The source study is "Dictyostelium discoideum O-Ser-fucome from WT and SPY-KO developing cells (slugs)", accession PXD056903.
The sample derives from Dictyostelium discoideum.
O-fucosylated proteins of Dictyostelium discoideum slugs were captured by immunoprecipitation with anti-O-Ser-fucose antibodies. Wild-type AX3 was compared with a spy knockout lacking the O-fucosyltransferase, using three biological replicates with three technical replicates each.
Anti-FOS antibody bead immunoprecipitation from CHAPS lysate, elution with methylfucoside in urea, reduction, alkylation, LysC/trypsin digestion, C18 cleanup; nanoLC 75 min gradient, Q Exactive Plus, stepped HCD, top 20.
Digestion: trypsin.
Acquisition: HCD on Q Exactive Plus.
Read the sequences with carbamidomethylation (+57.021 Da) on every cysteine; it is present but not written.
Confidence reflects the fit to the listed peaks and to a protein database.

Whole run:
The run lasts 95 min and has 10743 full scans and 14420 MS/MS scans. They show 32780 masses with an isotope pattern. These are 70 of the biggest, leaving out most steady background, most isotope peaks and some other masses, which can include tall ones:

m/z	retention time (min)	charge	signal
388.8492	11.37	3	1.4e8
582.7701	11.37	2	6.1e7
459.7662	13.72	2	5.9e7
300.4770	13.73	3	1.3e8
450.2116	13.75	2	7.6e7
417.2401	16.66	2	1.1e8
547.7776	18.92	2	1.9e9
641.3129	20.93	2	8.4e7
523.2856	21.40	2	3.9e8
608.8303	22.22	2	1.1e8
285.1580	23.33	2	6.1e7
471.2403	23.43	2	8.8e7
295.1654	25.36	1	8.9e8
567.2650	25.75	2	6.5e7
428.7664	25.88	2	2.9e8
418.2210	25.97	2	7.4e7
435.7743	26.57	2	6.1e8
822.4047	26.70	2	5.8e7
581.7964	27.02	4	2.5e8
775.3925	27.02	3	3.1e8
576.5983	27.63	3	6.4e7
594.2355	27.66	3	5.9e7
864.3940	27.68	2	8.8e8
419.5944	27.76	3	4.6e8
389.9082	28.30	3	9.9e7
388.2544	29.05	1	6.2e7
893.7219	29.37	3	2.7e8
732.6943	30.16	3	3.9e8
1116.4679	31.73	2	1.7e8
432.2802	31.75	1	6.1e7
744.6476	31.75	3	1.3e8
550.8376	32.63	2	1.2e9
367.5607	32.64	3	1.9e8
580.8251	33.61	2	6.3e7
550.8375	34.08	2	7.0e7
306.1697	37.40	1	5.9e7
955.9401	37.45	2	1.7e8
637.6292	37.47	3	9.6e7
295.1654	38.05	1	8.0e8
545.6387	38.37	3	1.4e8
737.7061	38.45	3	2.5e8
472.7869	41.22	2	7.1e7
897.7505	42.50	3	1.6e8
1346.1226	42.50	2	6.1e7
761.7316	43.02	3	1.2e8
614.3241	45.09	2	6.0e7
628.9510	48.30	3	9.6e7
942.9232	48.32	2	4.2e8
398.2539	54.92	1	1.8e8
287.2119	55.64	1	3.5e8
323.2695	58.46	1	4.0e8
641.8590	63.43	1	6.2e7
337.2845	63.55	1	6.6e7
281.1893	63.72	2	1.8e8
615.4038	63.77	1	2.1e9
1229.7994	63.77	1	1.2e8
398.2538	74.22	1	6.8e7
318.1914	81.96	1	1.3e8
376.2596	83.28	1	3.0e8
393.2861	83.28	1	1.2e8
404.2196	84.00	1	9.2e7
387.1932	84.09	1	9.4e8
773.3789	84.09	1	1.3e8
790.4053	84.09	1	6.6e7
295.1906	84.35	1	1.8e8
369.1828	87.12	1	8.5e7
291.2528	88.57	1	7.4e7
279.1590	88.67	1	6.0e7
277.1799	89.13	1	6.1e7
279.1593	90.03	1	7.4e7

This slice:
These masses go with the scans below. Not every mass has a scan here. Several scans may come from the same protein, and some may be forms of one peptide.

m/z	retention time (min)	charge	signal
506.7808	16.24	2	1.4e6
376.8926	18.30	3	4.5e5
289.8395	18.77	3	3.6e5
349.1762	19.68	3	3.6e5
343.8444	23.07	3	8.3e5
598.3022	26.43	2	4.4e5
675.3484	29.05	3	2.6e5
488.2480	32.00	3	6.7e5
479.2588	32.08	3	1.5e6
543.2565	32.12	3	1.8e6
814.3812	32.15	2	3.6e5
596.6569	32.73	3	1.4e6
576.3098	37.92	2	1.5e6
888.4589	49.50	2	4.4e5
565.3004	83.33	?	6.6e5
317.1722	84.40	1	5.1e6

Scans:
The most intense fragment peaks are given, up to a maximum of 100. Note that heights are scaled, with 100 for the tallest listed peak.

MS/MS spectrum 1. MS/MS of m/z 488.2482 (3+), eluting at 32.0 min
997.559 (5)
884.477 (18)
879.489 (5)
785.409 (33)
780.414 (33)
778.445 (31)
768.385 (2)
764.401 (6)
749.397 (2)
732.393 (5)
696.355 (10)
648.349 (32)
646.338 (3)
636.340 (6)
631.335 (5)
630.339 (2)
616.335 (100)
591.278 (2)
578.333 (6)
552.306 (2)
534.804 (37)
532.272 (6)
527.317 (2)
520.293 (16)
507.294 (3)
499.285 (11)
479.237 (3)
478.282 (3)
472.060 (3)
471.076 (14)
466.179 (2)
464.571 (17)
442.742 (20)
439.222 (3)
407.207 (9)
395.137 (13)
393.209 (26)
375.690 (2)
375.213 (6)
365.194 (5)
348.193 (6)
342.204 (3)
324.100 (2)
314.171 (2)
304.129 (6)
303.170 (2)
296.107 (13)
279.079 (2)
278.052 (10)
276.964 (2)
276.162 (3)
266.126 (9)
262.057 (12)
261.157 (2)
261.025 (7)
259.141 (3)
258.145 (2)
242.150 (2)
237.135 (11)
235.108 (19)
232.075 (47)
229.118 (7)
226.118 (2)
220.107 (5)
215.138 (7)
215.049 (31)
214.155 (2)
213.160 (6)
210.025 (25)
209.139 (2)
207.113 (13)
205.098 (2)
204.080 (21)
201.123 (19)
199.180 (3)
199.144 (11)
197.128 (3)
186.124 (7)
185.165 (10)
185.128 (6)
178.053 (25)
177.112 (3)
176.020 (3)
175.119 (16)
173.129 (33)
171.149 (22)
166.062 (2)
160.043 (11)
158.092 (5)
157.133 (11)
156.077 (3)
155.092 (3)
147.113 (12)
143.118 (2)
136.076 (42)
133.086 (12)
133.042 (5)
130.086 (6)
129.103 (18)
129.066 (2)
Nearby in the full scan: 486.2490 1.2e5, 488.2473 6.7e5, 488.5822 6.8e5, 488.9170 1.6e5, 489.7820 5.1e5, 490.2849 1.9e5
Best match: ACYAIVHQIMTR
Match probability: 99%
Protein: Small ribosomal subunit protein uS3 (rps3, P90526)
Peaks accounted for: 175.12 = y1, 407.21 = y3, 520.29 = y4, 648.35 = y5, 785.41 = y6, 393.21 = y6++, 884.48 = y7, 442.74 = y7++, 997.56 = y8, 499.29 = y8++, 534.80 = y9++, 616.34 = y10++, 696.36 = y11++, 464.57 = y11+++, 232.08 = b2, 395.14 = b3, 466.18 = b4, 158.09 = y1-NH3, 259.14 = y2-NH3, 630.34 = y5-H2O, 768.39 = y6-NH3, 204.08 = a2, 157.13 = int. AI-CO, 185.13 = int. AI, 185.17 = int. IV-CO, 207.11 = int. YA-CO, 209.14 = int. VH-CO, 213.16 = int. IV, 214.16 = int. QI-CO, 235.11 = int. YA, 237.14 = int. VH, 242.15 = int. QI, 266.13 = int. HQ, 296.11 = int. CY-CO, 324.10 = int. CY, 348.19 = int. YAI, 365.19 = int. VHQ, 133.04 = Imm-C(cam), 136.08 = Imm-Y

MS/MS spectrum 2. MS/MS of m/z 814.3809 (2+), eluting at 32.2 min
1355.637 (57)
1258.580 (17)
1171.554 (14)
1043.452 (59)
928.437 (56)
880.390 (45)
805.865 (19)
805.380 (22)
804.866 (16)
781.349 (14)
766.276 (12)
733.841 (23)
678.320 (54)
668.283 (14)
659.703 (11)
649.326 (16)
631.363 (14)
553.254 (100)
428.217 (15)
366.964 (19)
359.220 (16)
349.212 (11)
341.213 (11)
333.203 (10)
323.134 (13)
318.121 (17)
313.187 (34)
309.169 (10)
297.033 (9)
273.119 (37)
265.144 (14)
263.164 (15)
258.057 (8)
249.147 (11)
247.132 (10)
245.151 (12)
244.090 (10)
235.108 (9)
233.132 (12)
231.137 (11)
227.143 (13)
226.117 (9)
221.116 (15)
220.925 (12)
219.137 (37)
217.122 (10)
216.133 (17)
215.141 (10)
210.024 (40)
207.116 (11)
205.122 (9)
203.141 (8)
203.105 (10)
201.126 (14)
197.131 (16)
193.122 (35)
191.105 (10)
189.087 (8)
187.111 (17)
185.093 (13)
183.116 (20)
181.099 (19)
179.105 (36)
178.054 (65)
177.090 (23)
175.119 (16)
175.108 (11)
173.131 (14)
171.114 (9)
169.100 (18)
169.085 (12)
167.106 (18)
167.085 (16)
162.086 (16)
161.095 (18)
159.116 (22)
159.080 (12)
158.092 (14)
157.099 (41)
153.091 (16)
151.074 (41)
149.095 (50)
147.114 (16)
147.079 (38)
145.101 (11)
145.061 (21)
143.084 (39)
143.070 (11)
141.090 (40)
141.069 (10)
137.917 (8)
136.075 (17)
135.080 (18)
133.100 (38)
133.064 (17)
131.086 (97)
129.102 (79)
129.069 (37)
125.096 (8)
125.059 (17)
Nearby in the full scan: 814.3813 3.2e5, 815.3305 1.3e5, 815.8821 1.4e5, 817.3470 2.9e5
Best match: SGQPSKDFIDFACR
Match probability: 99%
Protein: Small ribosomal subunit protein uS3 (rps3, P90526)
Peaks accounted for: 175.12 = y1, 553.25 = y4, 668.28 = y5, 928.44 = y7, 1043.45 = y8, 1171.55 = y9, 1258.58 = y10, 1355.64 = y11, 678.32 = y11++, 145.06 = b2, 273.12 = b3, 158.09 = y1-NH3, 318.12 = y2-NH3, 733.84 = y12-NH3++, 805.38 = parent-H2O++, 805.87 = parent-NH3++, 313.19 = int. PSK

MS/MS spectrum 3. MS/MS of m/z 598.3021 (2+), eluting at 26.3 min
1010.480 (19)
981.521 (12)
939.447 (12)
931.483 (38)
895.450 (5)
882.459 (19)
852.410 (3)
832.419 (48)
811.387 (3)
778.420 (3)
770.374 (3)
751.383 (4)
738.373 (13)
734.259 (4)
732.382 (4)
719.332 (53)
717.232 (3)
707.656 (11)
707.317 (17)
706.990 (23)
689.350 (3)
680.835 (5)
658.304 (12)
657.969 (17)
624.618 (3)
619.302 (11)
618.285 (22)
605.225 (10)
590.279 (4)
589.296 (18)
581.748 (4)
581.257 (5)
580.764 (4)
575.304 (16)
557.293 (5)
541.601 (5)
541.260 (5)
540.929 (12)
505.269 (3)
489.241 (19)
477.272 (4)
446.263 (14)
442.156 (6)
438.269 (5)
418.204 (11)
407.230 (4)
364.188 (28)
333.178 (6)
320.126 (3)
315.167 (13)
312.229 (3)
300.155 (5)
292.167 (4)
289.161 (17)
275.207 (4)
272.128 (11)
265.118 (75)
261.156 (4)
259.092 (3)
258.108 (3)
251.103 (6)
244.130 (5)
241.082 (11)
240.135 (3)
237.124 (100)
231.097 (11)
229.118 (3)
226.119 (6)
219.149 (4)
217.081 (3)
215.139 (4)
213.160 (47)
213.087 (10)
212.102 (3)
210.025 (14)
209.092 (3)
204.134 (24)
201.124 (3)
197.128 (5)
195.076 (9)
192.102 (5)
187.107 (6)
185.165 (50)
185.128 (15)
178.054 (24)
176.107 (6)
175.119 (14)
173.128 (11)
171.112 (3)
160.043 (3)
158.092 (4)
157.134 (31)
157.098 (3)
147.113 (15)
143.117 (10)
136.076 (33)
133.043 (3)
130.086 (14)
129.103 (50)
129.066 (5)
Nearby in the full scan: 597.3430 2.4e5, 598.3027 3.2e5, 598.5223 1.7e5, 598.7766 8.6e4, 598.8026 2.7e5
Best match: TYVLTEAEGGR
Match probability: 99%
Protein: Elongation factor Tu, mitochondrial (tufm, Q54HB2)
Peaks accounted for: 175.12 = y1, 289.16 = y3, 418.20 = y4, 489.24 = y5, 618.29 = y6, 719.33 = y7, 832.42 = y8, 931.48 = y9, 265.12 = b2, 364.19 = b3, 477.27 = b4, 158.09 = y1-NH3, 689.35 = b6-H2O, 237.12 = a2, 589.30 = parent-H2O++, 258.11 = int. AEG, 136.08 = Imm-Y

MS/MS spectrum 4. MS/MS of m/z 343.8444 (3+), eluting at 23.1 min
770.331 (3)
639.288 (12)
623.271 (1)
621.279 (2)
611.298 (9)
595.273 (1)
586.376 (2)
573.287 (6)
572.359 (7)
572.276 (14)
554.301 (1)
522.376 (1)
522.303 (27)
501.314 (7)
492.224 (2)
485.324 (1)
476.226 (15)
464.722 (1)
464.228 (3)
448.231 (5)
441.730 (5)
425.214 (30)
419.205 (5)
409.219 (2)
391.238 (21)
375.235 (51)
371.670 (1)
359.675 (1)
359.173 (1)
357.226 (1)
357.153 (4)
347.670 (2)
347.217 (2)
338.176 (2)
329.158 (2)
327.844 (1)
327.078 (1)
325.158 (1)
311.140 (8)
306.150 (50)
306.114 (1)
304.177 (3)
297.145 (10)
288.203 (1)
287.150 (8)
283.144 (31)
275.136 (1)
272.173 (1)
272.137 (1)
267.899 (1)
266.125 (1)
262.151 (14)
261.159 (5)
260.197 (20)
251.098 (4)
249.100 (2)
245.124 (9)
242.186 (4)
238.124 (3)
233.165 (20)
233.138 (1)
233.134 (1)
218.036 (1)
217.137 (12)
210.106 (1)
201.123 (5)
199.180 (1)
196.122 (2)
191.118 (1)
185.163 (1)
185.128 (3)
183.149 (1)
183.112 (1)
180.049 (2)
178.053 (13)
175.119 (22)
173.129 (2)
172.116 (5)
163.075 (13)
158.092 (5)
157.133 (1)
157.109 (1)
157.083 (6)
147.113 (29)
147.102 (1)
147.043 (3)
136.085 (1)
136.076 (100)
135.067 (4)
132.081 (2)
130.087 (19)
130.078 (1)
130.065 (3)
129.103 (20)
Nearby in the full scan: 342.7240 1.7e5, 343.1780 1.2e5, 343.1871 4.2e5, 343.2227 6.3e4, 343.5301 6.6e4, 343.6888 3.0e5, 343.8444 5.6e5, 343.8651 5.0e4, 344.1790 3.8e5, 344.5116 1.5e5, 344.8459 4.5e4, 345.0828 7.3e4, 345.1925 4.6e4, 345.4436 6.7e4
Best match: FRDGYMIK
Match probability: 99%
Protein: Small ribosomal subunit protein uS3 (rps3, P90526)
Peaks accounted for: 147.11 = y1, 260.20 = y2, 391.24 = y3, 196.12 = y3++, 554.30 = y4, 441.73 = y7++, 304.18 = b2, 419.21 = b3, 210.11 = b3++, 476.23 = b4, 639.29 = b5, 770.33 = b6, 129.10 = y1-H2O, 130.09 = y1-NH3, 242.19 = y2-H2O, 287.15 = b2-NH3, 621.28 = b5-H2O, 311.14 = b5-H2O++, 448.23 = a4, 611.30 = a5, 329.16 = int. RDG, 492.22 = int. RDGY, 136.08 = Imm-Y

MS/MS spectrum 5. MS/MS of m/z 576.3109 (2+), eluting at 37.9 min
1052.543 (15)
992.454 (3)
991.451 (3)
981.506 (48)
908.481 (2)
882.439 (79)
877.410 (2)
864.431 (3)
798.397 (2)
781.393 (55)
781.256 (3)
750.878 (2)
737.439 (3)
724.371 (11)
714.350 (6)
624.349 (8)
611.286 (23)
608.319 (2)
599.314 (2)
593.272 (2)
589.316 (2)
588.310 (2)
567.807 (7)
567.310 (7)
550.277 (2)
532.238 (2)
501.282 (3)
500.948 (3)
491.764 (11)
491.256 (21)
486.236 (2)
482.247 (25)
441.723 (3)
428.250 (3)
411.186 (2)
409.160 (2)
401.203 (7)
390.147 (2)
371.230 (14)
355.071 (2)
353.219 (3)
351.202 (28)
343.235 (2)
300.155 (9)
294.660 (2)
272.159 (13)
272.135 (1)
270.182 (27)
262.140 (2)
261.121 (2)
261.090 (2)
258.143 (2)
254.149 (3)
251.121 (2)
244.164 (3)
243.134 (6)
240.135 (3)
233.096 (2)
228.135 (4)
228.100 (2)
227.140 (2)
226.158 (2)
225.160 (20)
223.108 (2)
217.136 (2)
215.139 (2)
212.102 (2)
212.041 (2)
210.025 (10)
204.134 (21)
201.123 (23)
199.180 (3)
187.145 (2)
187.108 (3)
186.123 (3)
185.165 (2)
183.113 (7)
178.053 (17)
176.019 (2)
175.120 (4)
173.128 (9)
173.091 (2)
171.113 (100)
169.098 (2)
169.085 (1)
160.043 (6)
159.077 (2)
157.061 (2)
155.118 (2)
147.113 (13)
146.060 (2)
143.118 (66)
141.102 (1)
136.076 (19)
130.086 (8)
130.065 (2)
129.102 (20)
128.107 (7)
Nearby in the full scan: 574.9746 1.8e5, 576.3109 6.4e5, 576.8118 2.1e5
Best match: VAVTGIEMFGK
Match probability: 99%
Protein: Elongation factor Tu, mitochondrial (tufm, Q54HB2)
Peaks accounted for: 147.11 = y1, 204.13 = y2, 351.20 = y3, 482.25 = y4, 611.29 = y5, 724.37 = y6, 781.39 = y7, 882.44 = y8, 441.72 = y8++, 981.51 = y9, 491.26 = y9++, 1052.54 = y10, 171.11 = b2, 270.18 = b3, 371.23 = b4, 428.25 = b5, 129.10 = y1-H2O, 130.09 = y1-NH3, 186.12 = y2-H2O, 187.11 = y2-NH3, 593.27 = y5-H2O, 864.43 = y8-H2O, 353.22 = b4-H2O, 143.12 = a2, 343.24 = a4, 567.31 = parent-H2O++, 159.08 = int. TG, 173.13 = int. VT-CO, 183.11 = int. VT-H2O, 201.12 = int. VT, 215.14 = int. IE-CO, 233.10 = int. EM-CO, 240.14 = int. VTG-H2O, 243.13 = int. IE, 254.15 = int. AVT-H2O, 258.14 = int. VTG, 261.09 = int. EM, 272.16 = int. AVT, 300.16 = int. GIE, 401.20 = int. TGIE, 567.81 = parent-H2O++ isotope

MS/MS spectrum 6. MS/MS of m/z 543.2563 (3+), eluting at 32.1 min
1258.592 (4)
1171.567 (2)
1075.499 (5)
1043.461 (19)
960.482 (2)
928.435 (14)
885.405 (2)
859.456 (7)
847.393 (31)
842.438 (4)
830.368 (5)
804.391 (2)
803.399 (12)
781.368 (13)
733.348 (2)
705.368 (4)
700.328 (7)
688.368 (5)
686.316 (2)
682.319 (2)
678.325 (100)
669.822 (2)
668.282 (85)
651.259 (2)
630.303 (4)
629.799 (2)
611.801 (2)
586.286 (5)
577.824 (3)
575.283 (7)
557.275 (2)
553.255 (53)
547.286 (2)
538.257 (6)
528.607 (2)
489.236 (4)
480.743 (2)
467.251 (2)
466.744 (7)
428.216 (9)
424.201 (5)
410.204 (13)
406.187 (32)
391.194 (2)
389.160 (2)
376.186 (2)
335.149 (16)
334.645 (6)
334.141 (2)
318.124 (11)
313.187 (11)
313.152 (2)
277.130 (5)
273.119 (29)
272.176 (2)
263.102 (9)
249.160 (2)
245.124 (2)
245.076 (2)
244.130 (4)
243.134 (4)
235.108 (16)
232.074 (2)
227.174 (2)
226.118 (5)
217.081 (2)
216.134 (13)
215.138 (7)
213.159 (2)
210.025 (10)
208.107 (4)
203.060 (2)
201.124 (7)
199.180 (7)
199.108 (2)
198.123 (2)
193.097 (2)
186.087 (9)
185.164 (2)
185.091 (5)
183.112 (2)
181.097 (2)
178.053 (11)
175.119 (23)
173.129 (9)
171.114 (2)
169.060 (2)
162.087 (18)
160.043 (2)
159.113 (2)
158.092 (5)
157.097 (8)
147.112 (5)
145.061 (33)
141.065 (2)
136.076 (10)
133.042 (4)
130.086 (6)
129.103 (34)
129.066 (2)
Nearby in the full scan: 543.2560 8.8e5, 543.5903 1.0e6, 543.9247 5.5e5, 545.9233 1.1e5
Same neutral mass as scan 2, at another charge and at about the same time. Recurring here: that scan's y1, y4, y5, y7, y8, y9, y10 and y11++.
Best match: SGQPSKDFIDFACR
Match probability: 99%
Protein: Small ribosomal subunit protein uS3 (rps3, P90526)
Peaks accounted for: 175.12 = y1, 335.15 = y2, 406.19 = y3, 553.26 = y4, 277.13 = y4++, 668.28 = y5, 334.65 = y5++, 781.37 = y6, 928.44 = y7, 1043.46 = y8, 1171.57 = y9, 586.29 = y9++, 1258.59 = y10, 629.80 = y10++, 678.33 = y11++, 145.06 = b2, 273.12 = b3, 700.33 = b7, 847.39 = b8, 424.20 = b8++, 960.48 = b9, 480.74 = b9++, 1075.50 = b10, 538.26 = b10++, 158.09 = y1-NH3, 318.12 = y2-NH3, 389.16 = y3-NH3, 651.26 = y5-NH3, 733.35 = y12-H2O++, 682.32 = b7-H2O, 830.37 = b8-NH3, 245.12 = a3, 157.10 = int. PS-CO, 185.09 = int. PS, 186.09 = int. GQ, 198.12 = int. QP-CO, 216.13 = int. SK, 226.12 = int. QP, 232.07 = int. AC, 235.11 = int. DF-CO, 244.13 = int. KD, 263.10 = int. DF, 313.15 = int. QPS, 313.19 = int. PSK, 334.14 = int. DFA, 376.19 = int. DFI, 428.22 = int. PSKD, 575.28 = int. PSKDF, 688.37 = int. PSKDFI, 133.04 = Imm-C(cam)

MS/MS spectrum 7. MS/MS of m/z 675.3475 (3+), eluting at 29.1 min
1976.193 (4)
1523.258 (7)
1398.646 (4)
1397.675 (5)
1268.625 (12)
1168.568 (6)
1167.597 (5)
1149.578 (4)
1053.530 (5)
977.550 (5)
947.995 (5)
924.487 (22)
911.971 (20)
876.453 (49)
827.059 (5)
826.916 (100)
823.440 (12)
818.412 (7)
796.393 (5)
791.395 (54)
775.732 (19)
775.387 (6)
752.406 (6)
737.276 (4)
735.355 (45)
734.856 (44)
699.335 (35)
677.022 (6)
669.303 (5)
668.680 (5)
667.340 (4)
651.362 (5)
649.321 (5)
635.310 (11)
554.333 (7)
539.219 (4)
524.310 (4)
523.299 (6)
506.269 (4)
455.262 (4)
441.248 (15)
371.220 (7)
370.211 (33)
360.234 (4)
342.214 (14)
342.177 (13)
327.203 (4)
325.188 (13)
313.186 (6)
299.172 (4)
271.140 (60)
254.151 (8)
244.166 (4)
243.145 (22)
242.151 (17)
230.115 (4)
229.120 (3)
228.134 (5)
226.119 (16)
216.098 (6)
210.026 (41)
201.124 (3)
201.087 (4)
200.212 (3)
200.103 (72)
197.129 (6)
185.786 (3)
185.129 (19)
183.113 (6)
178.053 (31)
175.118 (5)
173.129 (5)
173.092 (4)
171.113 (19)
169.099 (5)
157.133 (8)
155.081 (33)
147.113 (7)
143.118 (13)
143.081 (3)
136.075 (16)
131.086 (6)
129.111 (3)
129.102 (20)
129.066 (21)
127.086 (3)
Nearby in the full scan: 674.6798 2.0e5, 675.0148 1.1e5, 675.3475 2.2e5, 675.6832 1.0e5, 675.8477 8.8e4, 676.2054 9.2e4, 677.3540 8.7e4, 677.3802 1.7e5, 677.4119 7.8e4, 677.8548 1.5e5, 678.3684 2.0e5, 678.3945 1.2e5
Best match: GAAAVALAETNETATQYGRK at M+2
Match probability: 99%
Protein: Elongation factor Tu, mitochondrial (tufm, Q54HB2)
Peaks accounted for: 147.11 = y1, 360.23 = y3, 523.30 = y4, 651.36 = y5, 752.41 = y6, 823.44 = y7, 924.49 = y8, 1053.53 = y9, 1167.60 = y10, 1268.63 = y11, 1397.68 = y12, 699.34 = y12++, 734.86 = y13++, 791.40 = y14++, 826.92 = y15++, 876.45 = y16++, 911.97 = y17++, 129.07 = b2, 200.10 = b3, 271.14 = b4, 370.21 = b5, 441.25 = b6, 554.33 = b7, 129.10 = y1-H2O, 506.27 = y4-NH3, 1149.58 = y10-H2O, 818.41 = y15-NH3++, 243.15 = a4, 342.21 = a5, 668.68 = parent-H2O+++, 143.08 = int. AA, 143.12 = int. AV-CO, 155.08 = int. TA-H2O, 157.13 = int. AL-CO, 171.11 = int. AV, 173.09 = int. TA, 185.13 = int. AL, 201.09 = int. AE, 216.10 = int. TN, 230.12 = int. TQ, 242.15 = int. AAV, 313.19 = int. AAAV, 136.08 = Imm-Y, 735.36 = y13++ isotope

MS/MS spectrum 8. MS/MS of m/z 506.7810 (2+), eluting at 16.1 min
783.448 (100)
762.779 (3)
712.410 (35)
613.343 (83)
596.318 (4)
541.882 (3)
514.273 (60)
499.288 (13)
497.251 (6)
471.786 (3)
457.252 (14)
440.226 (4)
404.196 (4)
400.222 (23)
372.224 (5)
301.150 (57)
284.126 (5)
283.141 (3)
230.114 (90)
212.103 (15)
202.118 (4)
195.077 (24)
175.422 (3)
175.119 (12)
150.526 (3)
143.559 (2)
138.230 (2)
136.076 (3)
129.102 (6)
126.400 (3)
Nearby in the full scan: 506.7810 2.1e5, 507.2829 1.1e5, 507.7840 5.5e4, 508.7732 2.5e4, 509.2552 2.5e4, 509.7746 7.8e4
Best match: TQAVVGPNAR
Match probability: 99%
Protein: Small ribosomal subunit protein uS3 (rps3, P90526)
Peaks accounted for: 175.12 = y1, 457.25 = y4, 514.27 = y5, 613.34 = y6, 712.41 = y7, 783.45 = y8, 230.11 = b2, 301.15 = b3, 400.22 = b4, 499.29 = b5, 440.23 = y4-NH3, 497.25 = y5-NH3, 596.32 = y6-NH3, 212.10 = b2-H2O, 283.14 = b3-H2O, 284.13 = b3-NH3, 202.12 = a2, 372.22 = a4

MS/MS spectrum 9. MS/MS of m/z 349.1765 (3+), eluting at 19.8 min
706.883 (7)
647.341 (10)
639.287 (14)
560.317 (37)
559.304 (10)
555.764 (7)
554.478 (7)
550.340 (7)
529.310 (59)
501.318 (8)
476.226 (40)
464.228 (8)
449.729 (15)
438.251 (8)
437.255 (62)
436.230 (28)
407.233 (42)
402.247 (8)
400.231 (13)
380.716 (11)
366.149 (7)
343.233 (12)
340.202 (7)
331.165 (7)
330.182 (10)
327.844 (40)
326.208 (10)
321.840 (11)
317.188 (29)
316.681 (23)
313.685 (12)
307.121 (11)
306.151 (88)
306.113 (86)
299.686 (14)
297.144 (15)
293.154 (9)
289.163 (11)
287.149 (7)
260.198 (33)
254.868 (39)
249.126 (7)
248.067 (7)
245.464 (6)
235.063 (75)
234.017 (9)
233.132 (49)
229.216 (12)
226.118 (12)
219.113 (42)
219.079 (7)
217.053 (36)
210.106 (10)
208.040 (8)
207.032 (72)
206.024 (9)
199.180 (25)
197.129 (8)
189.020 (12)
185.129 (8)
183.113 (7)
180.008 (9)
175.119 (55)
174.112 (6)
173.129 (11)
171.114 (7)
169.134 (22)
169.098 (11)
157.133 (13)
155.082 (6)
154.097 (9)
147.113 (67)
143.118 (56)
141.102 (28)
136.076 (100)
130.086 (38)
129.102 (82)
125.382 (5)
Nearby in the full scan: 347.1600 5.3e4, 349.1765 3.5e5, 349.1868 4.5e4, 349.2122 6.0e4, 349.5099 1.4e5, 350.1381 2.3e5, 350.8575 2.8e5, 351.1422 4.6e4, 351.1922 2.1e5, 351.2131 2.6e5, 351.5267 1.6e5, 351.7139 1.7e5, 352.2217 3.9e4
Compared with scan 4, this peptide measures about 16.00 Da heavier. The peaks in common include scan 4's b3++, b4, b5, y1 and y2. Shifted by that mass, divided by the ion's charge: scan 4's y3 to 407.23, y7++ to 449.73.
Best match: FRDGYM[Oxidation]IK
Match probability: 99%
Protein: Small ribosomal subunit protein uS3 (rps3, P90526)
Peaks accounted for: 147.11 = y1, 260.20 = y2, 407.23 = y3, 449.73 = y7++, 210.11 = b3++, 476.23 = b4, 639.29 = b5, 129.10 = y1-H2O, 130.09 = y1-NH3, 343.23 = y3-CH4SO, 287.15 = b2-NH3, 327.84 = parent-CH4SO+++, 136.08 = Imm-Y

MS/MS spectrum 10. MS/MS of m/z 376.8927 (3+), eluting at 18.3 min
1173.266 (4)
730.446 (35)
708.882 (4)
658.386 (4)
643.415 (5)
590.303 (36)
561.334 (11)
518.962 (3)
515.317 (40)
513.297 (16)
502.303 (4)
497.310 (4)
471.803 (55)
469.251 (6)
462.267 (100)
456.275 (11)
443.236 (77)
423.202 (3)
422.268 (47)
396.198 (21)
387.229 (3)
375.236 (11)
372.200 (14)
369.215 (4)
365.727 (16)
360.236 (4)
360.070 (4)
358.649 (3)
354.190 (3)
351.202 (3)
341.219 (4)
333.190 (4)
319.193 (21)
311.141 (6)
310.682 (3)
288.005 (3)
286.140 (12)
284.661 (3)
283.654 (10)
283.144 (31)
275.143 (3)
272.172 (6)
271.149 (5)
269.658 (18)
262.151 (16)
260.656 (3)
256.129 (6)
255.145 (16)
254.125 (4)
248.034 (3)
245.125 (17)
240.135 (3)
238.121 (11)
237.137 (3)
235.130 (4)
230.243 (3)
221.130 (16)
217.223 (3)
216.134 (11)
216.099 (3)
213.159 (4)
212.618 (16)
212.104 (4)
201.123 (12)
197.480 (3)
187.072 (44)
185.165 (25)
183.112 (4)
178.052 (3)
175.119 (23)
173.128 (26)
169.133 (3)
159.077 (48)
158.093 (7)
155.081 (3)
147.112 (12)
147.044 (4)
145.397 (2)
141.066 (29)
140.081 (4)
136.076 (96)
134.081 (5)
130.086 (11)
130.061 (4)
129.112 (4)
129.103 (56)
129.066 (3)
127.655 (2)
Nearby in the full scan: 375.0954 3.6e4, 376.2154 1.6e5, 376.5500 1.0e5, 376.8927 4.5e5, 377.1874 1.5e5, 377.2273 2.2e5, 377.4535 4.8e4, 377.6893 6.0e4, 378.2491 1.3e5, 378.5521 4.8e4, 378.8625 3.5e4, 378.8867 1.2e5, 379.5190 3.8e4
Best match: GEVISKPGTIK
Match probability: 95%
Protein: Elongation factor Tu, mitochondrial (tufm, Q54HB2)
Peaks accounted for: 147.11 = y1, 515.32 = y5, 643.42 = y6, 730.45 = y7, 365.73 = y7++, 422.27 = y8++, 471.80 = y9++, 187.07 = b2, 286.14 = b3, 129.10 = y1-H2O, 130.09 = y1-NH3, 201.12 = y4-NH3++, 497.31 = y5-H2O, 159.08 = a2, 238.12 = int. PGT-H2O, 256.13 = int. PGT, 369.22 = int. PGTI
Likely interfering peptide: TNRPPVSISR/3 at m/z 376.22, with 175.12 = y1, 216.10 = b2, 262.15 = y2, 372.20 = b3, 375.24 = y3, 462.27 = y4, 469.25 = b4, 561.33 = y5, 658.39 = y6

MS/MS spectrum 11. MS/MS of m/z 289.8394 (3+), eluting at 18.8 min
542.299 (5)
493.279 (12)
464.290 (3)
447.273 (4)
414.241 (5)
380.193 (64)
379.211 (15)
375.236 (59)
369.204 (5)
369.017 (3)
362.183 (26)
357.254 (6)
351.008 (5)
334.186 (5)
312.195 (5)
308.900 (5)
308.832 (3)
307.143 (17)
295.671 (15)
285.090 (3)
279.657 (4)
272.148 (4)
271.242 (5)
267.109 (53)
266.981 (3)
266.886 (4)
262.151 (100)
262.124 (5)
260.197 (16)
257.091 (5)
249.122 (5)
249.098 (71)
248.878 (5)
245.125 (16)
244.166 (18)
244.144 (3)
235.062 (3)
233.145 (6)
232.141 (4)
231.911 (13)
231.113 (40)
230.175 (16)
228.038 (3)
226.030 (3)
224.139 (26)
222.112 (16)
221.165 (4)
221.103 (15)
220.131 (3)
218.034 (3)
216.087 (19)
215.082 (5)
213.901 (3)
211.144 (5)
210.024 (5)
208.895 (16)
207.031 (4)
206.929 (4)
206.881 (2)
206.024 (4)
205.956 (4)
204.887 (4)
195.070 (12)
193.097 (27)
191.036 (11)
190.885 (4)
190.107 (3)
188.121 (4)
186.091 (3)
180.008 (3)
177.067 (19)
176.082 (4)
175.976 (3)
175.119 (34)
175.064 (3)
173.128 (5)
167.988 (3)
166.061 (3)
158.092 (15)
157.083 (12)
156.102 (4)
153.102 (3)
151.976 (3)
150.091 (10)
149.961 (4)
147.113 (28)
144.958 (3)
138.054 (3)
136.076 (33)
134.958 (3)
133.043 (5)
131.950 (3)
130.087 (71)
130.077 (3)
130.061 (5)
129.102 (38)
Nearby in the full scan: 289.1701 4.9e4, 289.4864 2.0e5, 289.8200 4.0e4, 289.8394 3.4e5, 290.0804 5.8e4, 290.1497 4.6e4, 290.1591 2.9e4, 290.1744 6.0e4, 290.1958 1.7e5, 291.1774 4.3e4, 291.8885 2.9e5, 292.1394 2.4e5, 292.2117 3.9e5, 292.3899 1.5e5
Best match: EHIILSR
Match probability: 80%
Lower-ranked matches: EHILLSR [10%]
I/L variants: identical fragment masses.
Protein: Elongation factor Tu, mitochondrial (tufm, Q54HB2)
Peaks accounted for under the best match: 175.12 = y1, 262.15 = y2, 375.24 = y3, 188.12 = y3++, 267.11 = b2, 380.19 = b3, 493.28 = b4, 158.09 = y1-NH3, 244.14 = y2-H2O, 245.13 = y2-NH3, 249.10 = b2-H2O, 362.18 = b3-H2O

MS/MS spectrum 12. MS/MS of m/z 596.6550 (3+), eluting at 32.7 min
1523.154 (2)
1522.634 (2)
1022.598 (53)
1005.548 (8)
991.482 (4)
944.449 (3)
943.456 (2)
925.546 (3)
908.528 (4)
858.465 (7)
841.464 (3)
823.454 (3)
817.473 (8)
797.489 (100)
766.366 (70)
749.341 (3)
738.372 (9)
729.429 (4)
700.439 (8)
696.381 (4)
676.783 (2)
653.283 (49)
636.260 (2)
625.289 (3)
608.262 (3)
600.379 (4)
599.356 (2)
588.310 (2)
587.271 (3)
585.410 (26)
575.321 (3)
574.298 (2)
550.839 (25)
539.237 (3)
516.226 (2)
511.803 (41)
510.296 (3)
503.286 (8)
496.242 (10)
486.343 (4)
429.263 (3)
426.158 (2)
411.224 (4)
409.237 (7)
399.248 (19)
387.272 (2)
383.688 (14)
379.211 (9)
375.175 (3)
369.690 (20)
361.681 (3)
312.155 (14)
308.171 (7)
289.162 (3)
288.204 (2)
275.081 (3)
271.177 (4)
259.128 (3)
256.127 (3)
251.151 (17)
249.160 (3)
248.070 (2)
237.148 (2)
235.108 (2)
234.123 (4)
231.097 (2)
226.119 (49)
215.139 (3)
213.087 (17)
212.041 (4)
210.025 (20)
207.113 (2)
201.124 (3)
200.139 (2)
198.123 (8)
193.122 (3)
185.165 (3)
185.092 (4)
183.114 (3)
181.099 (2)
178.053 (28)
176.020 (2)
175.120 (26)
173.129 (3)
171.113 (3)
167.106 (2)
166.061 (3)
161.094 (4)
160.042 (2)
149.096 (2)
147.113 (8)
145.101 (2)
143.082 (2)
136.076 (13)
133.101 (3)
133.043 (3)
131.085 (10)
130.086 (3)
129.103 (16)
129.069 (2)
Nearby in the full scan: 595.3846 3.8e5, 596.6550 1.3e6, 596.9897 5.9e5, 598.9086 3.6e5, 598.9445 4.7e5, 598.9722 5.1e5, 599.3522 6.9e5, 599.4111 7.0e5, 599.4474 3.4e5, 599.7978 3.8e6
Best match: IHGACNIPQPDVVVIR
Match probability: 99%
Protein: Small ribosomal subunit protein uS3 (rps3, P90526)
Peaks accounted for: 175.12 = y1, 288.20 = y2, 387.27 = y3, 486.34 = y4, 585.41 = y5, 700.44 = y6, 797.49 = y7, 399.25 = y7++, 925.55 = y8, 1022.60 = y9, 511.80 = y9++, 251.15 = b2, 308.17 = b3, 379.21 = b4, 539.24 = b5, 653.28 = b6, 766.37 = b7, 383.69 = b7++, 991.48 = b9, 496.24 = b9++, 271.18 = y2-NH3, 908.53 = y8-NH3, 503.29 = y9-NH3++, 696.38 = y12-H2O++, 636.26 = b6-NH3, 749.34 = b7-NH3, 375.18 = b7-NH3++, 625.29 = a6, 738.37 = a7, 185.09 = int. PD-CO, 198.12 = int. PQ-CO, 213.09 = int. PD, 226.12 = int. PQ, 275.08 = int. CN, 312.16 = int. PDV, 411.22 = int. PDVV, 426.16 = int. HGAC, 510.30 = int. PDVVV, 133.04 = Imm-C(cam)

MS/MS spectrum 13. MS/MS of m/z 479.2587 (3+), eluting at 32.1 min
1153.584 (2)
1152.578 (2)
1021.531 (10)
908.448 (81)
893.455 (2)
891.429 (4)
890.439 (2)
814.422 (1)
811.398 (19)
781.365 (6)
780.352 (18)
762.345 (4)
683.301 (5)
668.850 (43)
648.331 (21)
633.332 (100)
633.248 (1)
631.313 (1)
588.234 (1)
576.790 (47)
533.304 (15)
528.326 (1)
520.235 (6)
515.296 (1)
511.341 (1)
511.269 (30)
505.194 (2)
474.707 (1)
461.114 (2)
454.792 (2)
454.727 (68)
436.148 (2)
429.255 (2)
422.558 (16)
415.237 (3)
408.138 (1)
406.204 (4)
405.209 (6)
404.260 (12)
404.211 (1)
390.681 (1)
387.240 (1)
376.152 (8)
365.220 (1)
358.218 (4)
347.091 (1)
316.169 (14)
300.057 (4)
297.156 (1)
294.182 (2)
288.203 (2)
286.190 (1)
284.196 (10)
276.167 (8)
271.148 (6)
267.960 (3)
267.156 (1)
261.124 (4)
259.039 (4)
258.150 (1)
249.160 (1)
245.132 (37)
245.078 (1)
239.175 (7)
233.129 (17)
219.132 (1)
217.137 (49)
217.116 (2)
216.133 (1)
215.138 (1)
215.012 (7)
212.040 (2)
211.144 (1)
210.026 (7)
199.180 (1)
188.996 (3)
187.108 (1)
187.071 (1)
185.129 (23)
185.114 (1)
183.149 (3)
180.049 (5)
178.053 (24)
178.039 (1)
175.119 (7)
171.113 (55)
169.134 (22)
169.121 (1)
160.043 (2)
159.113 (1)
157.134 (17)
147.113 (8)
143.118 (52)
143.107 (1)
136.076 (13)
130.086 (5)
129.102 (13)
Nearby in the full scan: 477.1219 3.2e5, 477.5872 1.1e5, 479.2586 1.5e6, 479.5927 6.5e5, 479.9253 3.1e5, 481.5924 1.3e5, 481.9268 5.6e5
Best match: VAIMLPYDETRK
Match probability: 99%
Protein: Small ribosomal subunit protein uS3 (rps3, P90526)
Peaks accounted for: 147.11 = y1, 404.26 = y3, 533.30 = y4, 267.16 = y4++, 648.33 = y5, 811.40 = y6, 406.20 = y6++, 908.45 = y7, 454.73 = y7++, 1021.53 = y8, 511.27 = y8++, 1152.58 = y9, 576.79 = y9++, 633.33 = y10++, 422.56 = y10+++, 668.85 = y11++, 171.11 = b2, 284.20 = b3, 415.24 = b4, 528.33 = b5, 129.10 = y1-H2O, 130.09 = y1-NH3, 286.19 = y2-NH3, 515.30 = y4-H2O, 258.15 = y4-H2O++, 890.44 = y7-H2O, 891.43 = y7-NH3, 143.12 = a2, 387.24 = a4, 157.13 = int. AI-CO, 183.15 = int. LP-CO, 185.13 = int. AI, 211.14 = int. LP, 217.14 = int. IM-CO, 233.13 = int. PY-CO, 245.08 = int. DE, 245.13 = int. IM, 261.12 = int. PY, 316.17 = int. AIM, 358.22 = int. IML, 376.15 = int. PYD, 408.14 = int. YDE, 429.26 = int. AIML, 505.19 = int. PYDE, 762.35 = int. PYDETR, 136.08 = Imm-Y, 1153.58 = y9 isotope

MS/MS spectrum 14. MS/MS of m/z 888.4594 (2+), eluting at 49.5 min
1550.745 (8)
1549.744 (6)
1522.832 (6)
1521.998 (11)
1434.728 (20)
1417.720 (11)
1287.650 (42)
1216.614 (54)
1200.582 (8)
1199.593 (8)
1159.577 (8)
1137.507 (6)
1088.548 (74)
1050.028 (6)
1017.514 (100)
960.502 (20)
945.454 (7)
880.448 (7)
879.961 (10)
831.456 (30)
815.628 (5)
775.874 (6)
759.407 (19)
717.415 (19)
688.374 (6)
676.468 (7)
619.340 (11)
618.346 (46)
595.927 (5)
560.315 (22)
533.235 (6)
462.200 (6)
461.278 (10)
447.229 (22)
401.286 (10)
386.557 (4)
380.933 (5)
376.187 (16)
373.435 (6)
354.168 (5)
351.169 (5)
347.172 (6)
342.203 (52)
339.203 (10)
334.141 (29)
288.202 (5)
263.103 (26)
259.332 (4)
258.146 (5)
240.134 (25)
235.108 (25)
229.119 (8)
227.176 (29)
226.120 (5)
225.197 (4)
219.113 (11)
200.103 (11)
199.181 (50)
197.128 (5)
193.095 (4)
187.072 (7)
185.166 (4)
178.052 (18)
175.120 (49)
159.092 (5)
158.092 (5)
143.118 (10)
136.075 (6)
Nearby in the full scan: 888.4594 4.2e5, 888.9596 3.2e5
Best match: LLDFAQAGENVGCLLR
Match probability: 99%
Protein: Elongation factor Tu, mitochondrial (tufm, Q54HB2)
Peaks accounted for: 175.12 = y1, 288.20 = y2, 401.29 = y3, 618.35 = y5, 717.42 = y6, 831.46 = y7, 960.50 = y8, 1017.51 = y9, 1088.55 = y10, 1216.61 = y11, 1287.65 = y12, 1434.73 = y13, 1549.74 = y14, 227.18 = b2, 342.20 = b3, 560.32 = b5, 688.37 = b6, 759.41 = b7, 945.45 = b9, 158.09 = y1-NH3, 1199.59 = y11-NH3, 199.18 = a2, 879.96 = parent-NH3++, 187.07 = int. GE, 200.10 = int. AQ, 219.11 = int. FA, 229.12 = int. LD, 235.11 = int. DF-CO, 263.10 = int. DF, 334.14 = int. DFA, 347.17 = int. FAQ, 376.19 = int. LDF, 462.20 = int. DFAQ, 1550.75 = y14 isotope

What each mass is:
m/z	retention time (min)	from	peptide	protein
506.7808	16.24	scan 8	TQAVVGPNAR	rps3
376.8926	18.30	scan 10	GEVISKPGTIK	tufm
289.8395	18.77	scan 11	EHIILSR (I or L uncertain)	tufm
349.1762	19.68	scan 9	FRDGYM[Oxidation]IK	rps3
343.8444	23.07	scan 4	FRDGYMIK	rps3
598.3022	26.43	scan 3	TYVLTEAEGGR	tufm
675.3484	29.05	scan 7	GAAAVALAETNETATQYGRK at M+2	tufm
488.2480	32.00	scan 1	ACYAIVHQIMTR	rps3
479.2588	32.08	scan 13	VAIMLPYDETRK	rps3
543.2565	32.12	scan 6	SGQPSKDFIDFACR	rps3
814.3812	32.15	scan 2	SGQPSKDFIDFACR	rps3
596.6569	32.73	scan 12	IHGACNIPQPDVVVIR	rps3
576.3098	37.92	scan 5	VAVTGIEMFGK	tufm
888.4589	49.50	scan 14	LLDFAQAGENVGCLLR	tufm
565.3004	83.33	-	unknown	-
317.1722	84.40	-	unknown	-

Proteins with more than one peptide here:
- Scans 1, 2, 4, 6, 8, 9, 12 and 13: 6 peptides of Small ribosomal subunit protein uS3 (rps3, P90526). These scans cover residues 58-67, 121-132, 155-176 and 189-216 of its 218 residues.
- Scans 3, 5, 7, 10, 11 and 14: 6 peptides of Elongation factor Tu, mitochondrial (tufm, Q54HB2). These scans cover residues 144-150, 198-217, 284-310, 320-330 and 339-349 of its 424 residues.